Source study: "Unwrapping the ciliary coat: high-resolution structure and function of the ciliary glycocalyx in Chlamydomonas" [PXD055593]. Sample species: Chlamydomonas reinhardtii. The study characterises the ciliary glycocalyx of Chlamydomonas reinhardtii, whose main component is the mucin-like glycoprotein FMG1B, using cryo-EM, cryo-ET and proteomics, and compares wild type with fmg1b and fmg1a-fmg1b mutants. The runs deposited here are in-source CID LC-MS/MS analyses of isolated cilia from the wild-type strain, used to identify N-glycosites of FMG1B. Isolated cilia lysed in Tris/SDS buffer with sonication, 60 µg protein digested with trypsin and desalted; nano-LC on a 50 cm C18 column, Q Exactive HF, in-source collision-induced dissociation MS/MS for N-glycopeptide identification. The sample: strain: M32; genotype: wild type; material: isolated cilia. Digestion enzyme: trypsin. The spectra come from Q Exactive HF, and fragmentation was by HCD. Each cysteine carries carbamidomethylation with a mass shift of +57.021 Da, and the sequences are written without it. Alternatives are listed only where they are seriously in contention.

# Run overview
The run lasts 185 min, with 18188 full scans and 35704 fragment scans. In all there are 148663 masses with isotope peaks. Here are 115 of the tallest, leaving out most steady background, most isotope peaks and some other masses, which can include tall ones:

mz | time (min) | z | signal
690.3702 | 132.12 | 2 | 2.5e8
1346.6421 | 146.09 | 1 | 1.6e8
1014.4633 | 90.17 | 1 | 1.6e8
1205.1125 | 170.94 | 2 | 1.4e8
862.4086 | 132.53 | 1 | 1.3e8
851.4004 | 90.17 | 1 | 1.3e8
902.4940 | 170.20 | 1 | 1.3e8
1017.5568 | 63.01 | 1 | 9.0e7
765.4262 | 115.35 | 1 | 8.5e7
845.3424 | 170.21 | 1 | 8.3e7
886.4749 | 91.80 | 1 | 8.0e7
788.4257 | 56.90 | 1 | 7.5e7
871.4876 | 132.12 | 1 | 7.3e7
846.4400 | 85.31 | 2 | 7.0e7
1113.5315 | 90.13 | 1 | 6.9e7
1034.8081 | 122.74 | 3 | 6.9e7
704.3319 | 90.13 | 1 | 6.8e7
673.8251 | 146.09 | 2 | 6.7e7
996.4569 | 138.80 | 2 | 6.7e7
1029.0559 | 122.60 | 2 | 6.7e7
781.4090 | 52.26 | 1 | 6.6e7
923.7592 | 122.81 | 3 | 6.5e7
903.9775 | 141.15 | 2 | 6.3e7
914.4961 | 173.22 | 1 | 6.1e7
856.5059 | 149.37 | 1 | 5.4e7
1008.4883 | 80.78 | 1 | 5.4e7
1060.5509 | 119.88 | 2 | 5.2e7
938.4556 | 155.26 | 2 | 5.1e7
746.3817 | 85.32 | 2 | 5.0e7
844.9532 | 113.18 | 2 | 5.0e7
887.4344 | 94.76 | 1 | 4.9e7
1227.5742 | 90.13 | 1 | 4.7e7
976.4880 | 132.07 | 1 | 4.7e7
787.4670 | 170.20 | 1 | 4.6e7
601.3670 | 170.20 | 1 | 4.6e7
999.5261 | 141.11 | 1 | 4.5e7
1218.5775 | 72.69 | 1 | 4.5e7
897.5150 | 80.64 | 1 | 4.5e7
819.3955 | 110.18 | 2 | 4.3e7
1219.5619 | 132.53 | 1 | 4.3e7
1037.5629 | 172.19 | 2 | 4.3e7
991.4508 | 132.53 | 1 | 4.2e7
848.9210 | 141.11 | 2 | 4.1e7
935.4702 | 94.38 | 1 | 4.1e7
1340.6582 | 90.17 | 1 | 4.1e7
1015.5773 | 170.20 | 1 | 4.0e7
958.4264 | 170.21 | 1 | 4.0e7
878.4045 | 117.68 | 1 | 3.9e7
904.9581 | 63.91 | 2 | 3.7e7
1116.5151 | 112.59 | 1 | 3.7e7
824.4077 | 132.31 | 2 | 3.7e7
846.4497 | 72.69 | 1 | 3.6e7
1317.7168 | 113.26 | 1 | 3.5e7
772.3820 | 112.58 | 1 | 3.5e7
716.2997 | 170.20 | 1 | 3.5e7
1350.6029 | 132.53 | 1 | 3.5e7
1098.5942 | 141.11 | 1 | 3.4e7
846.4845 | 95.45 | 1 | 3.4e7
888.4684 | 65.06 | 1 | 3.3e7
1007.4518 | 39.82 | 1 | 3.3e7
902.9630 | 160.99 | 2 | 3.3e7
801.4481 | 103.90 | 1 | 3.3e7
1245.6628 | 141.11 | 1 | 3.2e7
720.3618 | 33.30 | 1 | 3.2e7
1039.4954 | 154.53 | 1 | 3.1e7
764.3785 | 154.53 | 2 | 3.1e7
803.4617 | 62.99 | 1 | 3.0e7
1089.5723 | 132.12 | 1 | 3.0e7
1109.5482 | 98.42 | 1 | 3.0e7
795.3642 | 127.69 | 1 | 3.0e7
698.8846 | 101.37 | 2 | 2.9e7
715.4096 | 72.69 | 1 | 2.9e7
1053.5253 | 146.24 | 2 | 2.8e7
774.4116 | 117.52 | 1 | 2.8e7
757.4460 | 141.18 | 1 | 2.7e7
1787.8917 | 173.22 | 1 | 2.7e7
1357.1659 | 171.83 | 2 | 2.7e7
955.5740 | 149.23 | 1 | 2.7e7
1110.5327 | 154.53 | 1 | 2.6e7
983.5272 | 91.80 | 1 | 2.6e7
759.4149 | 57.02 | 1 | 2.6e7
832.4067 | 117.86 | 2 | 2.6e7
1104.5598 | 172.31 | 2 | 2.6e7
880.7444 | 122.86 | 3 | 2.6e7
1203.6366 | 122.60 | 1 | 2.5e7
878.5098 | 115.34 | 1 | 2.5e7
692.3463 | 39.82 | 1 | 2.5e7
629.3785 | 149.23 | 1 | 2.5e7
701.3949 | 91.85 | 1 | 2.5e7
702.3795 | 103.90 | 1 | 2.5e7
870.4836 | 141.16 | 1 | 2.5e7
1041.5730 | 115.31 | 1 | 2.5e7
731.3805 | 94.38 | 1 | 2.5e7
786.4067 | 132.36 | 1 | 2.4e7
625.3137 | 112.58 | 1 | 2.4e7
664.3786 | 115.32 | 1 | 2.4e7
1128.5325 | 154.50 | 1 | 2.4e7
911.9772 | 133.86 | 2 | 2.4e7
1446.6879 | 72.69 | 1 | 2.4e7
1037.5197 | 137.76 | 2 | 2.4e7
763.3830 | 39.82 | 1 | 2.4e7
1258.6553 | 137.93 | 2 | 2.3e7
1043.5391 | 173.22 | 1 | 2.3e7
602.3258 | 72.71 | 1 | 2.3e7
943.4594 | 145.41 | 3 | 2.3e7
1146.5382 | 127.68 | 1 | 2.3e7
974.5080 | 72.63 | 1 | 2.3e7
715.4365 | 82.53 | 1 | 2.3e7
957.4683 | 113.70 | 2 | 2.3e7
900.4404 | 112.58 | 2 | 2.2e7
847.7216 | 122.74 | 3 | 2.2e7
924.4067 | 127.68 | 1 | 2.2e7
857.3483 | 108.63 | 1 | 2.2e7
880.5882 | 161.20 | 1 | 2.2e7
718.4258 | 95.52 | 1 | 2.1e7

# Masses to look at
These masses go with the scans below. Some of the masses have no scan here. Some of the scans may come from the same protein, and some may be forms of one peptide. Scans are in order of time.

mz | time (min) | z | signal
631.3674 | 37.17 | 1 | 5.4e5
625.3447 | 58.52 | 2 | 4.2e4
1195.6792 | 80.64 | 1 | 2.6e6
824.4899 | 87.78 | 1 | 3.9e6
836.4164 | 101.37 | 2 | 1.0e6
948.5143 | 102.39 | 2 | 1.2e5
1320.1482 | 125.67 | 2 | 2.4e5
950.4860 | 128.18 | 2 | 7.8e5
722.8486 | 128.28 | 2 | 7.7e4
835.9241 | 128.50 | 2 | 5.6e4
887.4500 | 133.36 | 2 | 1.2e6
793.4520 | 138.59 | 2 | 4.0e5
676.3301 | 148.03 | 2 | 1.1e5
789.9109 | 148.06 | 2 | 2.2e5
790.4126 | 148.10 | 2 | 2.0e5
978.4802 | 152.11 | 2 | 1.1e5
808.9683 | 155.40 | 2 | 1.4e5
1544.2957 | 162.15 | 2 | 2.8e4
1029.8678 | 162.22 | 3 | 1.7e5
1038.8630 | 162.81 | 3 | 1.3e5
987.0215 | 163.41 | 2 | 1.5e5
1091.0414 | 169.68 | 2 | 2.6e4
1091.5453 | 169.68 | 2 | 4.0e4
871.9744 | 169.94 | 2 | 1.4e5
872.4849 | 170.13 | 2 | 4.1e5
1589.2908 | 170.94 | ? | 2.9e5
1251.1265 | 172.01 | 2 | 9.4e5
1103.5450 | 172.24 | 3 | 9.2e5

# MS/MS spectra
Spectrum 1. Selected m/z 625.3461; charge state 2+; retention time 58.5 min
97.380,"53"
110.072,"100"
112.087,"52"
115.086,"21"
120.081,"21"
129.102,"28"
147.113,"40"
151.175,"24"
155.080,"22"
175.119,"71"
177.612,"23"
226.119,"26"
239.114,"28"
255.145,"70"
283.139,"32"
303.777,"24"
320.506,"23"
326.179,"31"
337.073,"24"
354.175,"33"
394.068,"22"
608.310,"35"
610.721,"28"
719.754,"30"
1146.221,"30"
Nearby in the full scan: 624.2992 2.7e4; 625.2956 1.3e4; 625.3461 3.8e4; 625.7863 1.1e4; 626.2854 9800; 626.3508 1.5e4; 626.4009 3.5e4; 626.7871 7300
Shortlist: {"PGAGAPKVWGGPR": "leaning"}
Marked peaks: 175.119 -> y1 | 155.080 -> b2 | 226.119 -> b3 | 283.139 -> b4 | 354.175 -> b5 | 255.145 -> y2-NH3 | 326.179 -> a5 | 112.087 -> immonium R-NH3

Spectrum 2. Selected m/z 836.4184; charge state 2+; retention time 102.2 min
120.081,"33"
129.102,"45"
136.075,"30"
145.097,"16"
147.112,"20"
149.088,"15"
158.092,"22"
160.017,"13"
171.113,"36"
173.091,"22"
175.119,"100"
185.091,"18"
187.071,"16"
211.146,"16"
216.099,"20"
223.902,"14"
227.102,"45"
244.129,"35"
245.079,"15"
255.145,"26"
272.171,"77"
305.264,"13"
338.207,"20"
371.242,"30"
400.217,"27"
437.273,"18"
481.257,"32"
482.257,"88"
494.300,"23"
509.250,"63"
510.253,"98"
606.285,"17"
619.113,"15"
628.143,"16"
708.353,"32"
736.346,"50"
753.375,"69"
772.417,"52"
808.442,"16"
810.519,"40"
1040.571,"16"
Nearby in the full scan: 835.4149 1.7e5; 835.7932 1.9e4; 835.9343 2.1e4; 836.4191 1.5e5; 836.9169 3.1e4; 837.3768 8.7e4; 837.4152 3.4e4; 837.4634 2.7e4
Shortlist: {"TANTDEDDGGLLVVPR": "fairly confident"}
Marked peaks: 175.119 -> y1 | 272.171 -> y2 | 371.242 -> y3 | 810.519 -> y8 | 1040.571 -> y10 | 173.091 -> b2 | 158.092 -> y1-NH3 | 255.145 -> y2-NH3 | 145.097 -> a2

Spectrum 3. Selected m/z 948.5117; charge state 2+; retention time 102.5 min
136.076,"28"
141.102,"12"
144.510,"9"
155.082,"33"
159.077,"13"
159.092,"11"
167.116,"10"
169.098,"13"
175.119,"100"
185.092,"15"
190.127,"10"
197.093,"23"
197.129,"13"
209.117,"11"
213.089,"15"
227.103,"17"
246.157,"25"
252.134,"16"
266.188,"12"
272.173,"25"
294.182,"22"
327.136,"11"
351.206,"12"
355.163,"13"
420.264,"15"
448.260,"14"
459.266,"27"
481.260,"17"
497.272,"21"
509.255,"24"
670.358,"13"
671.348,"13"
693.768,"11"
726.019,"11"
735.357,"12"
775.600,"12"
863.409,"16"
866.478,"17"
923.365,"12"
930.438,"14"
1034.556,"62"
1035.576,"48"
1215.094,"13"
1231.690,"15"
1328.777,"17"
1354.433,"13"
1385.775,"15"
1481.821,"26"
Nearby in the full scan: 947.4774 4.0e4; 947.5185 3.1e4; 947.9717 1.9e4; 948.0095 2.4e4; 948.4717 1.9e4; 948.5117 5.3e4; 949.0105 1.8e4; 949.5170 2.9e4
Shortlist: {"SASPAPGPPVPAPVPTPEAR via the M+1 peak": "fairly confident"}
Marked peaks: 175.119 -> y1 | 246.157 -> y2 | 670.358 -> y6 | 866.478 -> y8 | 1481.821 -> y15 | 159.077 -> b2 | 252.134 -> int(PGP) | 294.182 -> int(PPV) | 351.206 -> int(GPPV) | 448.260 -> int(PGPPV)

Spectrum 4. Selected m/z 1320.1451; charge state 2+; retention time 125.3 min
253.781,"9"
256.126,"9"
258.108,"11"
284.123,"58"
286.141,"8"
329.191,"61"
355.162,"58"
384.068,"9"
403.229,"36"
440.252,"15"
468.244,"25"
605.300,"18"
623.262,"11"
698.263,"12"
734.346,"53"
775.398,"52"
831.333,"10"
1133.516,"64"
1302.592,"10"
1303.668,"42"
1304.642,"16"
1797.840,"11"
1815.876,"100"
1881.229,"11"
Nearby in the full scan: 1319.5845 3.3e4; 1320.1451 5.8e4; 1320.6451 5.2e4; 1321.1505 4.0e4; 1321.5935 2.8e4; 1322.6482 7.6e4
Shortlist: {"EGAPGEALVPGSGVDSAGVVDSAVDVER": "tentative"}
Marked peaks: 403.229 -> y3 | 775.398 -> y7 | 1303.668 -> y13 | 1815.876 -> y19 | 258.108 -> b3 | 355.162 -> b4 | 284.123 -> int(PGE) | 286.141 -> int(AVD) | 468.244 -> int(PGEAL)

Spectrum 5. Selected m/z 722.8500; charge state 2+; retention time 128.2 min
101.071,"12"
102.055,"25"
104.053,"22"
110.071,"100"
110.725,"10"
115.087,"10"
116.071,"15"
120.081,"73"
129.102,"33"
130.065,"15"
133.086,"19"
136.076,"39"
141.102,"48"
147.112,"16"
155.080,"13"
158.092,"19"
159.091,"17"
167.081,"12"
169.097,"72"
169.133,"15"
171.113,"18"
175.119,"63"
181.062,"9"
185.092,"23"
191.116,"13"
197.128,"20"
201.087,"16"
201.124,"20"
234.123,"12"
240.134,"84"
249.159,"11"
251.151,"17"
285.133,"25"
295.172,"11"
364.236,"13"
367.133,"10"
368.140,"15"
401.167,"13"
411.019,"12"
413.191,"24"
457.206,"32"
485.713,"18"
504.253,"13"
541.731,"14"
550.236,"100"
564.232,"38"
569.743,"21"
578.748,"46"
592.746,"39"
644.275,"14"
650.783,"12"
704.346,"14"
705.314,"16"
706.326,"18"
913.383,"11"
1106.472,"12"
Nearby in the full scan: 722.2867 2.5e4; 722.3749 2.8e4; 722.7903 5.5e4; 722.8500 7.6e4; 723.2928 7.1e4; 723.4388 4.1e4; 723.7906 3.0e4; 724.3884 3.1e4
Shortlist: {"PAAVAEAEAMGNASR": "tentative"}
Marked peaks: 175.119 -> y1 | 504.253 -> y5 | 706.326 -> y7 | 1106.472 -> y11 | 169.097 -> b2 | 240.134 -> b3 | 158.092 -> y1-NH3 | 141.102 -> a2 | 401.167 -> int(AEAE) | 102.055 -> immonium E | 104.053 -> immonium M

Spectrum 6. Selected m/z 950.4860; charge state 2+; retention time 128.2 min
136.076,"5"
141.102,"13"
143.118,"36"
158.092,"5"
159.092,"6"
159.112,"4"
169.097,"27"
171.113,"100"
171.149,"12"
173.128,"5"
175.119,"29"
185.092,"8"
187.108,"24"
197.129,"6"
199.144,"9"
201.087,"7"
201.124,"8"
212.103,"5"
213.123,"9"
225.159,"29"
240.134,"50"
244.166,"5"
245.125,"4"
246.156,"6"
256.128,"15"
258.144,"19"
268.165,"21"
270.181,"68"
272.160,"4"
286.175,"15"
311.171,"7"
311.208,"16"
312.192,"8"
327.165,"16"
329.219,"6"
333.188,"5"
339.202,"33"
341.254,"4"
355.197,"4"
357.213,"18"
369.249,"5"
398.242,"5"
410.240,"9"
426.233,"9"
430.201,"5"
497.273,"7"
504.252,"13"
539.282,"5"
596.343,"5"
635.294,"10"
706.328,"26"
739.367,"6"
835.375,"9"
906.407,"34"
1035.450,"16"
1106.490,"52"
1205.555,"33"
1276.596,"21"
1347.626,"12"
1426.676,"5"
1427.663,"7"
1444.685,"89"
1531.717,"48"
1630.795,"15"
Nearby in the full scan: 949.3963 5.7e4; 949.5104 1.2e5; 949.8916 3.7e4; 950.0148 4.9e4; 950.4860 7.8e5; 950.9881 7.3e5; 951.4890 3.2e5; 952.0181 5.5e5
Shortlist: {"VAVVSPAAVAEAEAMGNASR": "confident"}
Marked peaks: 175.119 -> y1 | 333.188 -> y3 | 504.252 -> y5 | 635.294 -> y6 | 706.328 -> y7 | 835.375 -> y8 | 906.407 -> y9 | 1035.450 -> y10 | 1106.490 -> y11 | 1205.555 -> y12 | 1276.596 -> y13 | 1347.626 -> y14 | 1444.685 -> y15 | 1531.717 -> y16 | 1630.795 -> y17 | 171.113 -> b2 | 270.181 -> b3 | 369.249 -> b4 | 158.092 -> y1-NH3 | 245.125 -> y2-NH3 | 430.201 -> y4-NH3 | 1426.676 -> y15-H2O | 1427.663 -> y15-NH3 | 143.118 -> a2 | 341.254 -> a4 | 141.102 -> int(PA-CO) | 159.112 -> int(VS-CO) | 169.097 -> int(PA) | 171.149 -> int(VV-CO) | 185.092 -> int(SP) | 187.108 -> int(VS) | 199.144 -> int(VV) | 201.087 -> int(AE) | 240.134 -> int(PAA) | 256.128 -> int(SPA) | 268.165 -> int(VVS-H2O) | 286.175 -> int(VVS) | 327.165 -> int(SPAA) | 339.202 -> int(PAAV) | 355.197 -> int(VSPA) | 357.213 -> int(AVVS) | 410.240 -> int(PAAVA) | 539.282 -> int(PAAVAE)

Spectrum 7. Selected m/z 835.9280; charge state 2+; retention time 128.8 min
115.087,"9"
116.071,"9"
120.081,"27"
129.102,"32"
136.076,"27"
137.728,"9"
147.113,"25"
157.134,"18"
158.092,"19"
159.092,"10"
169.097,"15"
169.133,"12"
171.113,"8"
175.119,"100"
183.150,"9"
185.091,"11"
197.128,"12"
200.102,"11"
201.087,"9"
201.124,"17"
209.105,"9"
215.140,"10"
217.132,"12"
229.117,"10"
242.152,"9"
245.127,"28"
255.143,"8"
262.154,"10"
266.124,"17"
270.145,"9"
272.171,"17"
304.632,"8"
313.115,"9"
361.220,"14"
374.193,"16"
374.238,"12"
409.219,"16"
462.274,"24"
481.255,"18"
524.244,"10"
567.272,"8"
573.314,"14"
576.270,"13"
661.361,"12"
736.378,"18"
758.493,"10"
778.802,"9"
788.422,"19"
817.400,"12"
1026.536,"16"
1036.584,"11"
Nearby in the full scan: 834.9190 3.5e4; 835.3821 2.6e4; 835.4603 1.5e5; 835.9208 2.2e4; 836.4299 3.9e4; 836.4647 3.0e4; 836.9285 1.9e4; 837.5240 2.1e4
Shortlist: {"VETDSITHASPATVSR": "leaning"}
Marked peaks: 175.119 -> y1 | 262.154 -> y2 | 361.220 -> y3 | 462.274 -> y4 | 788.422 -> y8 | 1026.536 -> y10 | 229.117 -> b2 | 158.092 -> y1-NH3 | 245.127 -> y2-NH3 | 201.124 -> a2 | 270.145 -> int(PAT)

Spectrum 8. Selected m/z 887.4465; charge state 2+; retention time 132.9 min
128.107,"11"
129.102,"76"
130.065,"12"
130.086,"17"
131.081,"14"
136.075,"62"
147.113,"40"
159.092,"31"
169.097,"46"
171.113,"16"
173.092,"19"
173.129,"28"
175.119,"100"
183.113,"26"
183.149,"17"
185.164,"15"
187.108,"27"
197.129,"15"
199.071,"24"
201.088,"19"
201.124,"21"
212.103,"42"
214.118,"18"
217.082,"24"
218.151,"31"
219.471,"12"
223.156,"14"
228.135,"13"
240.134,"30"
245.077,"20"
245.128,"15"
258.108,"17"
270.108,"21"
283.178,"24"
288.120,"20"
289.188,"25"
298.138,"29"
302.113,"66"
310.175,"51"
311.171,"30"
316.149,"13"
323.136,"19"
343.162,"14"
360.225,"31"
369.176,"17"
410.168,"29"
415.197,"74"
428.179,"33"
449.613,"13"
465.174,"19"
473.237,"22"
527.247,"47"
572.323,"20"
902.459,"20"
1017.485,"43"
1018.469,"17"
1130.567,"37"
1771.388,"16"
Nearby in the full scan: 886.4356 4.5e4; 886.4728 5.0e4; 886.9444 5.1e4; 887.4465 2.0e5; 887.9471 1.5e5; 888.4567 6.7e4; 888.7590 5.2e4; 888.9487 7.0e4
Shortlist: {"VSEAGTVIDEAEAAAAAAK": "confident"}
Marked peaks: 147.113 -> y1 | 218.151 -> y2 | 289.188 -> y3 | 360.225 -> y4 | 902.459 -> y10 | 1017.485 -> y11 | 1130.567 -> y12 | 187.108 -> b2 | 316.149 -> b3 | 129.102 -> y1-H2O | 130.086 -> y1-NH3 | 201.124 -> y2-NH3 | 169.097 -> b2-H2O | 298.138 -> b3-H2O | 369.176 -> b4-H2O | 527.247 -> b6-H2O | 214.118 -> int(AAA) | 258.108 -> int(EAG) | 270.108 -> int(SEA-H2O) | 288.120 -> int(SEA) | 343.162 -> int(AEAA)

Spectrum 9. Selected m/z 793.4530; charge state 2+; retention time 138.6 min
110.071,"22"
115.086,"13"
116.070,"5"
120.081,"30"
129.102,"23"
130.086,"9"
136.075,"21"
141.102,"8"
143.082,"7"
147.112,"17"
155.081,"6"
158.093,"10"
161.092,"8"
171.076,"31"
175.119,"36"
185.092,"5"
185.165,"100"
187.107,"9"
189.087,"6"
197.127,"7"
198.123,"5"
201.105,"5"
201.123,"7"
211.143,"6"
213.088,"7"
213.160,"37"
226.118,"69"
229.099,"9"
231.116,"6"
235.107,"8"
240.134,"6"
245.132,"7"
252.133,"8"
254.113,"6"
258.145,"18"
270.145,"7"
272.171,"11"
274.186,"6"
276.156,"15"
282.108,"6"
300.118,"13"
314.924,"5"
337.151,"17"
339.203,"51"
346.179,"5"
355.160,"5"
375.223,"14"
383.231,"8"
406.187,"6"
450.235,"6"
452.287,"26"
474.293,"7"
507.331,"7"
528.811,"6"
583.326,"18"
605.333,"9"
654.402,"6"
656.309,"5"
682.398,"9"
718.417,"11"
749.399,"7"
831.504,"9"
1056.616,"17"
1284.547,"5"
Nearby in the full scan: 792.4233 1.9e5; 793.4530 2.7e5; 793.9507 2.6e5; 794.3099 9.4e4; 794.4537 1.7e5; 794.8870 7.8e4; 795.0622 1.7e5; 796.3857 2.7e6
Shortlist: {"LVSTEPQLLMVVEK": "confident"}
Marked peaks: 147.112 -> y1 | 276.156 -> y2 | 375.223 -> y3 | 474.293 -> y4 | 605.333 -> y5 | 718.417 -> y6 | 831.504 -> y7 | 1056.616 -> y9 | 528.811 -> y9++ | 213.160 -> b2 | 129.102 -> y1-H2O | 130.086 -> y1-NH3 | 258.145 -> y2-H2O | 383.231 -> b4-H2O | 185.165 -> a2 | 337.151 -> int(EPQ-H2O) | 339.203 -> int(PQL) | 355.160 -> int(EPQ) | 452.287 -> int(PQLL) | 583.326 -> int(PQLLM) | 682.398 -> int(PQLLMV)

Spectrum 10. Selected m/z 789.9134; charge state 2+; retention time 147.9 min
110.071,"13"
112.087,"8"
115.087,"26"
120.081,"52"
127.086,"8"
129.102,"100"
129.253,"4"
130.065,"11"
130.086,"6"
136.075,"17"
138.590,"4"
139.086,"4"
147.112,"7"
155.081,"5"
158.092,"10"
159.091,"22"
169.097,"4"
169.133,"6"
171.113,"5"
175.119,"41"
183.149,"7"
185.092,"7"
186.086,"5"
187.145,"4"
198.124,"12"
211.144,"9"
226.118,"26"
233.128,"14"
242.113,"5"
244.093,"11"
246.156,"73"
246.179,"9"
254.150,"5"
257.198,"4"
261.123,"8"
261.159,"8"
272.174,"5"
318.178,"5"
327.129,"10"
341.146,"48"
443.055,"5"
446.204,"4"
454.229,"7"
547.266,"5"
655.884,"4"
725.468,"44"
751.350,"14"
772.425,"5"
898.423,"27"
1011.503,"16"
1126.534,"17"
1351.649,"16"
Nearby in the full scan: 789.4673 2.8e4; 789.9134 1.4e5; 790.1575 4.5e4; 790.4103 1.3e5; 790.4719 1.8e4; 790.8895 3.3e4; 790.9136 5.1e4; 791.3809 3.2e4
Shortlist: {"VKPQDIFGFWDAR": "confident"}
Marked peaks: 175.119 -> y1 | 246.156 -> y2 | 547.266 -> y4 | 751.350 -> y6 | 898.423 -> y7 | 1011.503 -> y8 | 1126.534 -> y9 | 1351.649 -> y11 | 158.092 -> y1-NH3 | 211.144 -> b2-NH3 | 341.146 -> int(PQD) | 454.229 -> int(PQDI) | 112.087 -> immonium R-NH3 | 120.081 -> immonium F | 159.091 -> immonium W

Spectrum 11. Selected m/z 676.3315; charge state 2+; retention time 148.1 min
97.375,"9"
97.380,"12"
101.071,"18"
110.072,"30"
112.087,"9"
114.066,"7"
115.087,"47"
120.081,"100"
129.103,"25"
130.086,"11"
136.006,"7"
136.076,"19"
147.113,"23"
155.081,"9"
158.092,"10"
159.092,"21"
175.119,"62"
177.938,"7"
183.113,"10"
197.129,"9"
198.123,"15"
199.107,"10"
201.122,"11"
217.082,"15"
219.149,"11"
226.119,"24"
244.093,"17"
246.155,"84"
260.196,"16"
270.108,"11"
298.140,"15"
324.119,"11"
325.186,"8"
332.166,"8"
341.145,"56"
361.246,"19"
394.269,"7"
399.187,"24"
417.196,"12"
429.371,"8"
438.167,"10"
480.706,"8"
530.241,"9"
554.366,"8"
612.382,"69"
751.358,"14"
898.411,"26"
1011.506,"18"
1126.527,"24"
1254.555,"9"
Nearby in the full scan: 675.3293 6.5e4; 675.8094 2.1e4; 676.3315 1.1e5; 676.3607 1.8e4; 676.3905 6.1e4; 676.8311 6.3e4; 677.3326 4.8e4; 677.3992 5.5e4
Compared with scan 10, this peptide measures about 227.16 Da lighter. Recurring here: that scan's y1, y2, y6, y7, y8 and y9.
Shortlist: {"PQDIFGFWDAR": "confident"}
Marked peaks: 175.119 -> y1 | 246.155 -> y2 | 751.358 -> y6 | 898.411 -> y7 | 1011.506 -> y8 | 1126.527 -> y9 | 226.119 -> b2 | 341.145 -> b3 | 158.092 -> y1-NH3 | 530.241 -> y4-NH3 | 324.119 -> b3-NH3 | 198.123 -> a2 | 244.093 -> int(QD) | 101.071 -> immonium Q | 112.087 -> immonium R-NH3 | 120.081 -> immonium F | 159.092 -> immonium W

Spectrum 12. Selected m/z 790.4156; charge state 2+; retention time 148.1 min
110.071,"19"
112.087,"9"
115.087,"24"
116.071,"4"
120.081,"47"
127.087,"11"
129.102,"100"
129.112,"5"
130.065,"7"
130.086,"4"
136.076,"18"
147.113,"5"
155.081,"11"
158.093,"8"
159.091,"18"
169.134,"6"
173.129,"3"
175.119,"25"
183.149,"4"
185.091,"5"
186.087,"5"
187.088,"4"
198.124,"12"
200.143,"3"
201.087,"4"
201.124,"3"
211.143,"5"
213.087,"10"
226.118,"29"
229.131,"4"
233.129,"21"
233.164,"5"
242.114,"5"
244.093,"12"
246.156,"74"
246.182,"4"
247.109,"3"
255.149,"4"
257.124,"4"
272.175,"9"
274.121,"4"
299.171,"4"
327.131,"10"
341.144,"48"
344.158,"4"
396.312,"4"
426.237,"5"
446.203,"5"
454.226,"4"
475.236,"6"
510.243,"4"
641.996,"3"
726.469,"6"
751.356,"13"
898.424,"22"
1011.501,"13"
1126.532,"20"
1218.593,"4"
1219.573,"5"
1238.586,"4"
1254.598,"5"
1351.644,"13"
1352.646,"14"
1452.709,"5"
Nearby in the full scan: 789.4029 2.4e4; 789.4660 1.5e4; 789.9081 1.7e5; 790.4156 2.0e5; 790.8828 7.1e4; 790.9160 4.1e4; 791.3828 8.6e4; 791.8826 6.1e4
Shortlist: {"VKPQDIFGFWDAR via the M+1 peak": "confident"}
Marked peaks: 175.119 -> y1 | 246.156 -> y2 | 751.356 -> y6 | 898.424 -> y7 | 1011.501 -> y8 | 1126.532 -> y9 | 1254.598 -> y10 | 1351.644 -> y11 | 158.093 -> y1-NH3 | 229.131 -> y2-NH3 | 344.158 -> y3-NH3 | 211.143 -> b2-NH3 | 341.144 -> int(PQD) | 454.226 -> int(PQDI) | 112.087 -> immonium R-NH3 | 120.081 -> immonium F | 129.112 -> immonium R | 159.091 -> immonium W | 1352.646 -> y11 isotope

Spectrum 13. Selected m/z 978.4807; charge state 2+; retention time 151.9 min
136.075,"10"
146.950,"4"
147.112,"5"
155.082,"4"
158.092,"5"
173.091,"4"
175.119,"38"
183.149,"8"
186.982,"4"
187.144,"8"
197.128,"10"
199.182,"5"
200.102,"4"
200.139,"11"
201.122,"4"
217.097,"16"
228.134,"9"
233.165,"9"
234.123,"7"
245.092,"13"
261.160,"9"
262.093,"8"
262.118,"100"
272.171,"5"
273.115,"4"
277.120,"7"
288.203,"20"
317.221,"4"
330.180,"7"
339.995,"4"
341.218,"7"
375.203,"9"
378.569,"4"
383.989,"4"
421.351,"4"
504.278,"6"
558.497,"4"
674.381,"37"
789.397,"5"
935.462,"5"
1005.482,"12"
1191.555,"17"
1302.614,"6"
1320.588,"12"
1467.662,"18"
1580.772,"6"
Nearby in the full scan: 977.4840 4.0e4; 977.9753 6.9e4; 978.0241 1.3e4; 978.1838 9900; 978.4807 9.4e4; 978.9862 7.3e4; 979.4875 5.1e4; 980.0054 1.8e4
Shortlist: {"FNILFEGESEDGLSELR via the M+1 peak": "confident"}
Marked peaks: 175.119 -> y1 | 288.203 -> y2 | 504.278 -> y4 | 674.381 -> y6 | 1005.482 -> y9 | 1191.555 -> y11 | 1320.588 -> y12 | 1467.662 -> y13 | 262.118 -> b2 | 375.203 -> b3 | 158.092 -> y1-NH3 | 245.092 -> b2-NH3 | 234.123 -> a2 | 200.139 -> int(NI-CO) | 201.122 -> int(LS) | 228.134 -> int(NI) | 233.165 -> int(LF-CO) | 261.160 -> int(LF) | 277.120 -> int(FE) | 341.218 -> int(NIL)

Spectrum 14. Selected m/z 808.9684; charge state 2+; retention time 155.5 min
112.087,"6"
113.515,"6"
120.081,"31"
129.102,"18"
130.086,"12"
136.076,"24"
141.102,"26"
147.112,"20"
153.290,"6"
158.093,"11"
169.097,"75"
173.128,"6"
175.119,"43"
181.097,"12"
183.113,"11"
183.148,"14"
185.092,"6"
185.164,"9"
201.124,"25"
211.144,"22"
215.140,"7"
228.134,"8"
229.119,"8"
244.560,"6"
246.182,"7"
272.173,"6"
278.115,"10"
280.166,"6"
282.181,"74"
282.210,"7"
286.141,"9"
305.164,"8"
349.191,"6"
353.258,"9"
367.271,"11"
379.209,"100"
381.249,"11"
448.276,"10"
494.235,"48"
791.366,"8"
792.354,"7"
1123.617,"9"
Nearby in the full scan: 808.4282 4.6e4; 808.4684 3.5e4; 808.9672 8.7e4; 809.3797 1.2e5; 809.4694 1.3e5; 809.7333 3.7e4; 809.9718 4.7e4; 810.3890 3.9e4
Shortlist: {"IPALVGEVGGYLTTVK": "fairly confident"}
Marked peaks: 147.112 -> y1 | 246.182 -> y2 | 448.276 -> y4 | 211.144 -> b2 | 282.181 -> b3 | 129.102 -> y1-H2O | 130.086 -> y1-NH3 | 183.148 -> a2 | 278.115 -> int(GGY) | 286.141 -> int(VGE) | 381.249 -> int(PALV) | 136.076 -> immonium Y

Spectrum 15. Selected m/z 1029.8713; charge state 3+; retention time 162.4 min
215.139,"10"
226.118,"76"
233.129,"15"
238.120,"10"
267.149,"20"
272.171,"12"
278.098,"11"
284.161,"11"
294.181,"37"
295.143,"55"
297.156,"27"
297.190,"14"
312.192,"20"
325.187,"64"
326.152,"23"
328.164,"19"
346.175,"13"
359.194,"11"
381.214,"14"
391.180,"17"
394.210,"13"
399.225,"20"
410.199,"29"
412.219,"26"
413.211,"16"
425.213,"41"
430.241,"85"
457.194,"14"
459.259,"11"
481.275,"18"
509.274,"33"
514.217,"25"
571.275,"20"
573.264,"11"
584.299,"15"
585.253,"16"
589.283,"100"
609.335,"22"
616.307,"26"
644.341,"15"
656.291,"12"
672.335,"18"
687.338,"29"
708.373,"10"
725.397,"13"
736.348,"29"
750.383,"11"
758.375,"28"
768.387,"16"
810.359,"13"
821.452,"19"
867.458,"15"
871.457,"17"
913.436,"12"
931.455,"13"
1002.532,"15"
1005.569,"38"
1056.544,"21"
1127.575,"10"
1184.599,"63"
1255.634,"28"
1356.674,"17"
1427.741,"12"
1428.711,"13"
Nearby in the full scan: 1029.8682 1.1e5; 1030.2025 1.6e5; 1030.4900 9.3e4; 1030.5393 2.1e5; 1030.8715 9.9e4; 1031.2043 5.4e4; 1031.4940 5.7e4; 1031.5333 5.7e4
Shortlist: {"LAPAGAQPSVLPPMMGAAATAGANALAAGEPSAR": "fairly confident"}
Marked peaks: 430.241 -> y4 | 616.307 -> y6 | 687.338 -> y7 | 758.375 -> y8 | 871.457 -> y9 | 1056.544 -> y11 | 1127.575 -> y12 | 1184.599 -> y13 | 1255.634 -> y14 | 1356.674 -> y15 | 1427.741 -> y16 | 481.275 -> b6 | 609.335 -> b7 | 1005.569 -> b11 | 413.211 -> y4-NH3 | 584.299 -> y13-NH3++ | 226.118 -> int(PAG) | 284.161 -> int(PSV) | 297.156 -> int(AQP) | 326.152 -> int(PPM) | 412.219 -> int(QPSV) | 425.213 -> int(PAGAQ) | 457.194 -> int(PPMM) | 514.217 -> int(PPMMG) | 585.253 -> int(PPMMGA)

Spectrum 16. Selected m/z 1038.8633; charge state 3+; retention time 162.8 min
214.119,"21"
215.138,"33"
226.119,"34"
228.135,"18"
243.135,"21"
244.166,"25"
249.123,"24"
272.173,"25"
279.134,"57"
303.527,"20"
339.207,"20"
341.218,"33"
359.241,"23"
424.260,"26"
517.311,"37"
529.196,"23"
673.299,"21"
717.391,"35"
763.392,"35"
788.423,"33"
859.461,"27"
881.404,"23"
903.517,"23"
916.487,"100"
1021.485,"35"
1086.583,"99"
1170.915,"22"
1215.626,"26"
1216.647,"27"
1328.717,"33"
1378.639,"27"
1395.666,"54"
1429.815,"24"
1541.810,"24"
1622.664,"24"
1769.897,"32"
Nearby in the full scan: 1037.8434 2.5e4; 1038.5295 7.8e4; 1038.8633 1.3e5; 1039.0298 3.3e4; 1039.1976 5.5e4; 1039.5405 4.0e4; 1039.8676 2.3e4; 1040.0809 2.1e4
Shortlist: {"LLGASAGADEAAIGGGGM[+15.9949]GGGVLEGLGAAAESAALR via the M+1 peak": "fairly confident"}
Marked peaks: 359.241 -> y3 | 517.311 -> y5 | 717.391 -> y7 | 788.423 -> y8 | 859.461 -> y9 | 916.487 -> y10 | 1086.583 -> y12 | 1215.626 -> y13 | 1328.717 -> y14 | 1541.810 -> y17 | 424.260 -> b5-H2O | 214.119 -> int(GGV) | 228.135 -> int(IGG)

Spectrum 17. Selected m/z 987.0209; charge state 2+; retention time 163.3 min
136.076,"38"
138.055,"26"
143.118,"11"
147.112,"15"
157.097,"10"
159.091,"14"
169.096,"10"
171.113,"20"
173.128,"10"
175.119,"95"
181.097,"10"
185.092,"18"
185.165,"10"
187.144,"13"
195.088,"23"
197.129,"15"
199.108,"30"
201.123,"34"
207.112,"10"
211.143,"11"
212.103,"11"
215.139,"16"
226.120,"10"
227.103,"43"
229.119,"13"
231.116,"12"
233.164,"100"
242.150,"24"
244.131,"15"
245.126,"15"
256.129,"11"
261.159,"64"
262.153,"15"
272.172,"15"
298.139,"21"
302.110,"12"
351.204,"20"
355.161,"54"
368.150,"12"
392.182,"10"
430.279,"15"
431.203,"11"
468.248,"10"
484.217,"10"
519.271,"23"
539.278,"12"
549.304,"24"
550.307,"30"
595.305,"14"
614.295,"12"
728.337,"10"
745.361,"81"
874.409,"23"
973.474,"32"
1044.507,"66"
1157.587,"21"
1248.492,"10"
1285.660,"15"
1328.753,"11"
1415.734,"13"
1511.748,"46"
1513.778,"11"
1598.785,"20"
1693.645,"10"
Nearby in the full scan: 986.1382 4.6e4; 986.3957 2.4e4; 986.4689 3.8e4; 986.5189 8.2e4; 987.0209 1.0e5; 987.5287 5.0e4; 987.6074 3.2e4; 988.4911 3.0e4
Shortlist: {"FLISPEQLAVEPEAWSR via the M+1 peak": "confident"}
Marked peaks: 175.119 -> y1 | 262.153 -> y2 | 519.271 -> y4 | 745.361 -> y6 | 874.409 -> y7 | 973.474 -> y8 | 1044.507 -> y9 | 1157.587 -> y10 | 1285.660 -> y11 | 1511.748 -> y13 | 1598.785 -> y14 | 261.159 -> b2 | 245.126 -> y2-NH3 | 431.203 -> y3-NH3 | 728.337 -> y6-NH3 | 233.164 -> a2 | 143.118 -> int(AV-CO) | 157.097 -> int(SP-CO) | 171.113 -> int(AV) | 173.128 -> int(IS-CO) | 185.092 -> int(SP) | 199.108 -> int(PE-CO) | 201.123 -> int(IS) | 227.103 -> int(PE) | 229.119 -> int(VE) | 242.150 -> int(QL) | 298.139 -> int(PEA) | 355.161 -> int(PEQ) | 468.248 -> int(PEQL) | 484.217 -> int(PEAW) | 539.278 -> int(PEQLA) | 159.091 -> immonium W

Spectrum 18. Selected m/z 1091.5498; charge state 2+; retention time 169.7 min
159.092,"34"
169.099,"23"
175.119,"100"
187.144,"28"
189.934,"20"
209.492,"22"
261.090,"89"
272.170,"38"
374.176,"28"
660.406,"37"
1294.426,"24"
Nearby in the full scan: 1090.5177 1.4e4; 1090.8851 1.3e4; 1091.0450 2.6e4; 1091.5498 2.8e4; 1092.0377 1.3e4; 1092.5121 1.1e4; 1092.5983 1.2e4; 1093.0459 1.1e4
Shortlist: {"MEILAGWEQSNFDSLTALR via the M+1 peak": "tentative"}
Marked peaks: 175.119 -> y1 | 660.406 -> y6 | 261.090 -> b2 | 374.176 -> b3 | 159.092 -> immonium W

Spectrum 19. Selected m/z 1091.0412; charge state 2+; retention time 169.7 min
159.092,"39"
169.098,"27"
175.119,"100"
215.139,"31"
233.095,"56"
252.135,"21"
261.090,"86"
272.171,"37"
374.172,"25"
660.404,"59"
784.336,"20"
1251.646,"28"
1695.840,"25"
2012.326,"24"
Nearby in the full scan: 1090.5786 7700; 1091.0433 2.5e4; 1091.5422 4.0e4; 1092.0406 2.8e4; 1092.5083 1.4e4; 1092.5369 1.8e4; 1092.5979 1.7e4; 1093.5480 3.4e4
Shortlist: {"MEILAGWEQSNFDSLTALR": "fairly confident"}
Marked peaks: 175.119 -> y1 | 660.404 -> y6 | 261.090 -> b2 | 374.172 -> b3 | 233.095 -> a2 | 215.139 -> int(LT) | 159.092 -> immonium W

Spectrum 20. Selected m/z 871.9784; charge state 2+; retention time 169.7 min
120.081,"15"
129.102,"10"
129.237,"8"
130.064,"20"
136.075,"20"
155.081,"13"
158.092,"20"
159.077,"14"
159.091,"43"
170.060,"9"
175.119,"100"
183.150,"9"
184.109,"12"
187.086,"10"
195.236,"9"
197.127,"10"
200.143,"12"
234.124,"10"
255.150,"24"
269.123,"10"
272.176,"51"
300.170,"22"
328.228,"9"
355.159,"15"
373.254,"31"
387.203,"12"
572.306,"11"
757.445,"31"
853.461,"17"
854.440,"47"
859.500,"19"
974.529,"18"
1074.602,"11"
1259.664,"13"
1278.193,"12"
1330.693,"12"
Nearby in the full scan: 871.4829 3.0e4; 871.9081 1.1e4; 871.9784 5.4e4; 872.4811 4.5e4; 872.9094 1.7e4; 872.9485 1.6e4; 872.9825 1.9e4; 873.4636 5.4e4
Shortlist: {"WLLADAVDAANTTLLR": "fairly confident"}
Marked peaks: 175.119 -> y1 | 859.500 -> y8 | 974.529 -> y9 | 1259.664 -> y12 | 1330.693 -> y13 | 300.170 -> b2 | 158.092 -> y1-NH3 | 272.176 -> a2 | 159.091 -> immonium W

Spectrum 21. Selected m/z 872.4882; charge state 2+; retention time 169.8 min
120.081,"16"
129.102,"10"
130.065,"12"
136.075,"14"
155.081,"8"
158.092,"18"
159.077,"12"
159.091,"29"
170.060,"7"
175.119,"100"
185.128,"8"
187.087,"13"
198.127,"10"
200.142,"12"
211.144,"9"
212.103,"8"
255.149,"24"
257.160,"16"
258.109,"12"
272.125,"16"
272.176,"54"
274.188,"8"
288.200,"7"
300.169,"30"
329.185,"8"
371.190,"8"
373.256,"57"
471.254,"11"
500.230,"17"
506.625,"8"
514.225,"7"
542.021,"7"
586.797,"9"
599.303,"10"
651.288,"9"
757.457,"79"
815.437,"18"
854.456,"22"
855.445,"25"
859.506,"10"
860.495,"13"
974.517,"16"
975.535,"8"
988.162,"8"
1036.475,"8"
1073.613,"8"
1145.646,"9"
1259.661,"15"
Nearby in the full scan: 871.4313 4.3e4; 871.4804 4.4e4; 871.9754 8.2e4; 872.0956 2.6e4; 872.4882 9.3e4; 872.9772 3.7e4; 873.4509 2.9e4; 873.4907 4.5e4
Shortlist: {"WLLADAVDAANTTLLR via the M+1 peak": "fairly confident"}
Marked peaks: 175.119 -> y1 | 288.200 -> y2 | 859.506 -> y8 | 974.517 -> y9 | 1073.613 -> y10 | 1259.661 -> y12 | 300.169 -> b2 | 158.092 -> y1-NH3 | 272.176 -> a2 | 258.109 -> int(ADA) | 371.190 -> int(LADA) | 159.091 -> immonium W

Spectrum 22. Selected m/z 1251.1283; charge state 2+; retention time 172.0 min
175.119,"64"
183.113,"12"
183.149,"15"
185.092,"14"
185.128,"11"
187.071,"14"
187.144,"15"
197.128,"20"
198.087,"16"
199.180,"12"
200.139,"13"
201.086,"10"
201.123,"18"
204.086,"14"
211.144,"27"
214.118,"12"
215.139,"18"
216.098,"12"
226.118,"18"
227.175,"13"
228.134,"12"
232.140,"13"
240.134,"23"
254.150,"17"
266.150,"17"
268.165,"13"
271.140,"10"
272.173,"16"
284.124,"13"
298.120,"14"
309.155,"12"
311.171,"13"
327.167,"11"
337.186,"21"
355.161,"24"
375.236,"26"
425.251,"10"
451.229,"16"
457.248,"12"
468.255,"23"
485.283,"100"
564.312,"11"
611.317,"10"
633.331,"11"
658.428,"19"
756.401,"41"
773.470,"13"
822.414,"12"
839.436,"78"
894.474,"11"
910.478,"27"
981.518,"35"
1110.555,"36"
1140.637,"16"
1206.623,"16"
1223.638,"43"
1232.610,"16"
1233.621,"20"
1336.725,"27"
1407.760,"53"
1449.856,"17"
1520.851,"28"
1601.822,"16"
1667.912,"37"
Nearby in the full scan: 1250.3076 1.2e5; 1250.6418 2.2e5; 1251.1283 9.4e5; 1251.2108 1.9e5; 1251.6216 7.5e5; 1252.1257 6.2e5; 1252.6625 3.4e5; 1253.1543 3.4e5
Shortlist: {"ASGMGEDSVFIALLEAAPQEPGVGR": "confident"}
Marked peaks: 175.119 -> y1 | 232.140 -> y2 | 485.283 -> y5 | 839.436 -> y8 | 910.478 -> y9 | 981.518 -> y10 | 1110.555 -> y11 | 1223.638 -> y12 | 1336.725 -> y13 | 1407.760 -> y14 | 1520.851 -> y15 | 1667.912 -> y16 | 216.098 -> b3 | 468.255 -> y5-NH3 | 822.414 -> y8-NH3 | 198.087 -> b3-H2O | 185.128 -> int(IA) | 187.071 -> int(GE) | 199.180 -> int(LL-CO) | 201.086 -> int(EA) | 214.118 -> int(GVG) | 226.118 -> int(PQ) | 227.175 -> int(LL) | 240.134 -> int(AAP) | 254.150 -> int(PGV) | 284.124 -> int(EPG) | 311.171 -> int(PGVG) | 355.161 -> int(PQE)

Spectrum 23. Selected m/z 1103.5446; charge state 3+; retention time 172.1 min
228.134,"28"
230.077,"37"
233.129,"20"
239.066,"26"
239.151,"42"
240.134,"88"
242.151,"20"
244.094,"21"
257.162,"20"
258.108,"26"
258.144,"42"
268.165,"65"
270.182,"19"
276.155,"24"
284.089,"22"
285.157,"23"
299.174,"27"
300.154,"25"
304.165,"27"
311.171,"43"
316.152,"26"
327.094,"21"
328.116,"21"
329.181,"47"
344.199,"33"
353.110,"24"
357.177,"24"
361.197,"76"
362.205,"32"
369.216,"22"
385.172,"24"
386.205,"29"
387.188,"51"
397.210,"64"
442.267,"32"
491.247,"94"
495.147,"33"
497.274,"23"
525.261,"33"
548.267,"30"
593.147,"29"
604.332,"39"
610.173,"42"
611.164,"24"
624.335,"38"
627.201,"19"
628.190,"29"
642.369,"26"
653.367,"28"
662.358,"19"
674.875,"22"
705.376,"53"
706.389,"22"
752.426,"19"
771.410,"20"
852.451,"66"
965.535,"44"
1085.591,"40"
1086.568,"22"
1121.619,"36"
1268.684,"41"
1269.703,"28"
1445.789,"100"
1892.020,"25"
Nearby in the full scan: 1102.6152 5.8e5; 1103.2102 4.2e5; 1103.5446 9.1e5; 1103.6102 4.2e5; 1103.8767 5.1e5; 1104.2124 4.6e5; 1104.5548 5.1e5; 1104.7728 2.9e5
Shortlist: {"EGDNNDESEVAQKPGLEGAVFGVLFTLSQEK via the M+1 peak": "fairly confident"}
Marked peaks: 276.155 -> y2 | 491.247 -> y4 | 604.332 -> y5 | 705.376 -> y6 | 852.451 -> y7 | 965.535 -> y8 | 1121.619 -> y10 | 1268.684 -> y11 | 1892.020 -> y18 | 258.144 -> y2-H2O | 386.205 -> y3-H2O | 387.188 -> y3-NH3 | 284.089 -> b3-H2O | 627.201 -> b6-H2O | 628.190 -> b6-NH3 | 228.134 -> int(GAV) | 258.108 -> int(EGA) | 268.165 -> int(PGL) | 270.182 -> int(GVL) | 299.174 -> int(VAQ) | 300.154 -> int(EVA) | 304.165 -> int(VFG) | 311.171 -> int(LSQ-H2O) | 316.152 -> int(SEV) | 329.181 -> int(LSQ) | 344.199 -> int(LFT-H2O) | 357.177 -> int(GLEG) | 362.205 -> int(LFT) | 397.210 -> int(PGLE)

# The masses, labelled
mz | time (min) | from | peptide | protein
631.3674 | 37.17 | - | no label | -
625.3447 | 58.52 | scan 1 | PGAGAPKVWGGPR (uncertain) | AAA+ ATPase domain-containing protein (A0A2K3DQQ4), if the peptide is right
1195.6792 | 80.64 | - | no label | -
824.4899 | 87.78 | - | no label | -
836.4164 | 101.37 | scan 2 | TANTDEDDGGLLVVPR | AAA+ ATPase domain-containing protein (A0A2K3DQQ4)
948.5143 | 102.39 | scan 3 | SASPAPGPPVPAPVPTPEAR via the M+1 peak | AAA+ ATPase domain-containing protein (A0A2K3DQQ4)
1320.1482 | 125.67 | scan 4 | EGAPGEALVPGSGVDSAGVVDSAVDVER (uncertain) | PAS domain-containing protein (A0A2K3DGM5), if the peptide is right
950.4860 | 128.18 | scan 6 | VAVVSPAAVAEAEAMGNASR | PAS domain-containing protein (A0A2K3DGM5)
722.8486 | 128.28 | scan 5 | PAAVAEAEAMGNASR (uncertain) | PAS domain-containing protein (A0A2K3DGM5), if the peptide is right
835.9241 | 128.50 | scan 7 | VETDSITHASPATVSR (uncertain) | AAA+ ATPase domain-containing protein (A0A2K3DQQ4), if the peptide is right
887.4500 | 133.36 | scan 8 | VSEAGTVIDEAEAAAAAAK | PAS domain-containing protein (A0A2K3DGM5)
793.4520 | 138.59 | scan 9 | LVSTEPQLLMVVEK | PAS domain-containing protein (A0A2K3DGM5)
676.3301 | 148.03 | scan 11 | PQDIFGFWDAR | PAS domain-containing protein (A0A2K3DGM5)
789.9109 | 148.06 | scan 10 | VKPQDIFGFWDAR | PAS domain-containing protein (A0A2K3DGM5)
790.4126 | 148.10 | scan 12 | VKPQDIFGFWDAR via the M+1 peak | PAS domain-containing protein (A0A2K3DGM5)
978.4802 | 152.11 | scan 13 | FNILFEGESEDGLSELR via the M+1 peak | AAA+ ATPase domain-containing protein (A0A2K3DQQ4)
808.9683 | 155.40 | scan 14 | IPALVGEVGGYLTTVK | AAA+ ATPase domain-containing protein (A0A2K3DQQ4)
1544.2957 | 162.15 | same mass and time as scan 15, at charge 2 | LAPAGAQPSVLPPMMGAAATAGANALAAGEPSAR | PAS domain-containing protein (A0A2K3DGM5)
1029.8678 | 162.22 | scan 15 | LAPAGAQPSVLPPMMGAAATAGANALAAGEPSAR | PAS domain-containing protein (A0A2K3DGM5)
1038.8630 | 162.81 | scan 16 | LLGASAGADEAAIGGGGM[+15.9949]GGGVLEGLGAAAESAALR via the M+1 peak | PAS domain-containing protein (A0A2K3DGM5)
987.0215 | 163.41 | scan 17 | FLISPEQLAVEPEAWSR via the M+1 peak | AAA+ ATPase domain-containing protein (A0A2K3DQQ4)
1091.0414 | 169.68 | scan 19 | MEILAGWEQSNFDSLTALR | AAA+ ATPase domain-containing protein (A0A2K3DQQ4)
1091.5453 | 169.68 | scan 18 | MEILAGWEQSNFDSLTALR via the M+1 peak (uncertain) | AAA+ ATPase domain-containing protein (A0A2K3DQQ4), if the peptide is right
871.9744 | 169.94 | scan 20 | WLLADAVDAANTTLLR | AAA+ ATPase domain-containing protein (A0A2K3DQQ4)
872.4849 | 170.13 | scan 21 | WLLADAVDAANTTLLR via the M+1 peak | AAA+ ATPase domain-containing protein (A0A2K3DQQ4)
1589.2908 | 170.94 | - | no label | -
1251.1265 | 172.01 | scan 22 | ASGMGEDSVFIALLEAAPQEPGVGR | PAS domain-containing protein (A0A2K3DGM5)
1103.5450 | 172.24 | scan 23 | EGDNNDESEVAQKPGLEGAVFGVLFTLSQEK via the M+1 peak | PAS domain-containing protein (A0A2K3DGM5)

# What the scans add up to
- Scans 2, 3, 13, 14, 17, 19, 20 and 21: 7 peptides of AAA+ ATPase domain-containing protein (CHLRE_06g297850v5, A0A2K3DQQ4). These scans cover residues 567-583, 875-890, 1535-1550, 1578-1593, 1703-1721, 2610-2629 and 3890-3906 of its 6150 residues. Scans 1, 7 and 18 may belong here too.
- Scans 6, 8, 9, 10, 11, 12, 15, 16, 22 and 23: 9 peptides of PAS domain-containing protein (CHLRE_08g362100v5, A0A2K3DGM5). These scans cover residues 13-43, 365-377, 697-721, 868-881, 895-930, 1065-1083, 1322-1341 and 1553-1586 of its 2848 residues. Scans 4 and 5 may belong here too.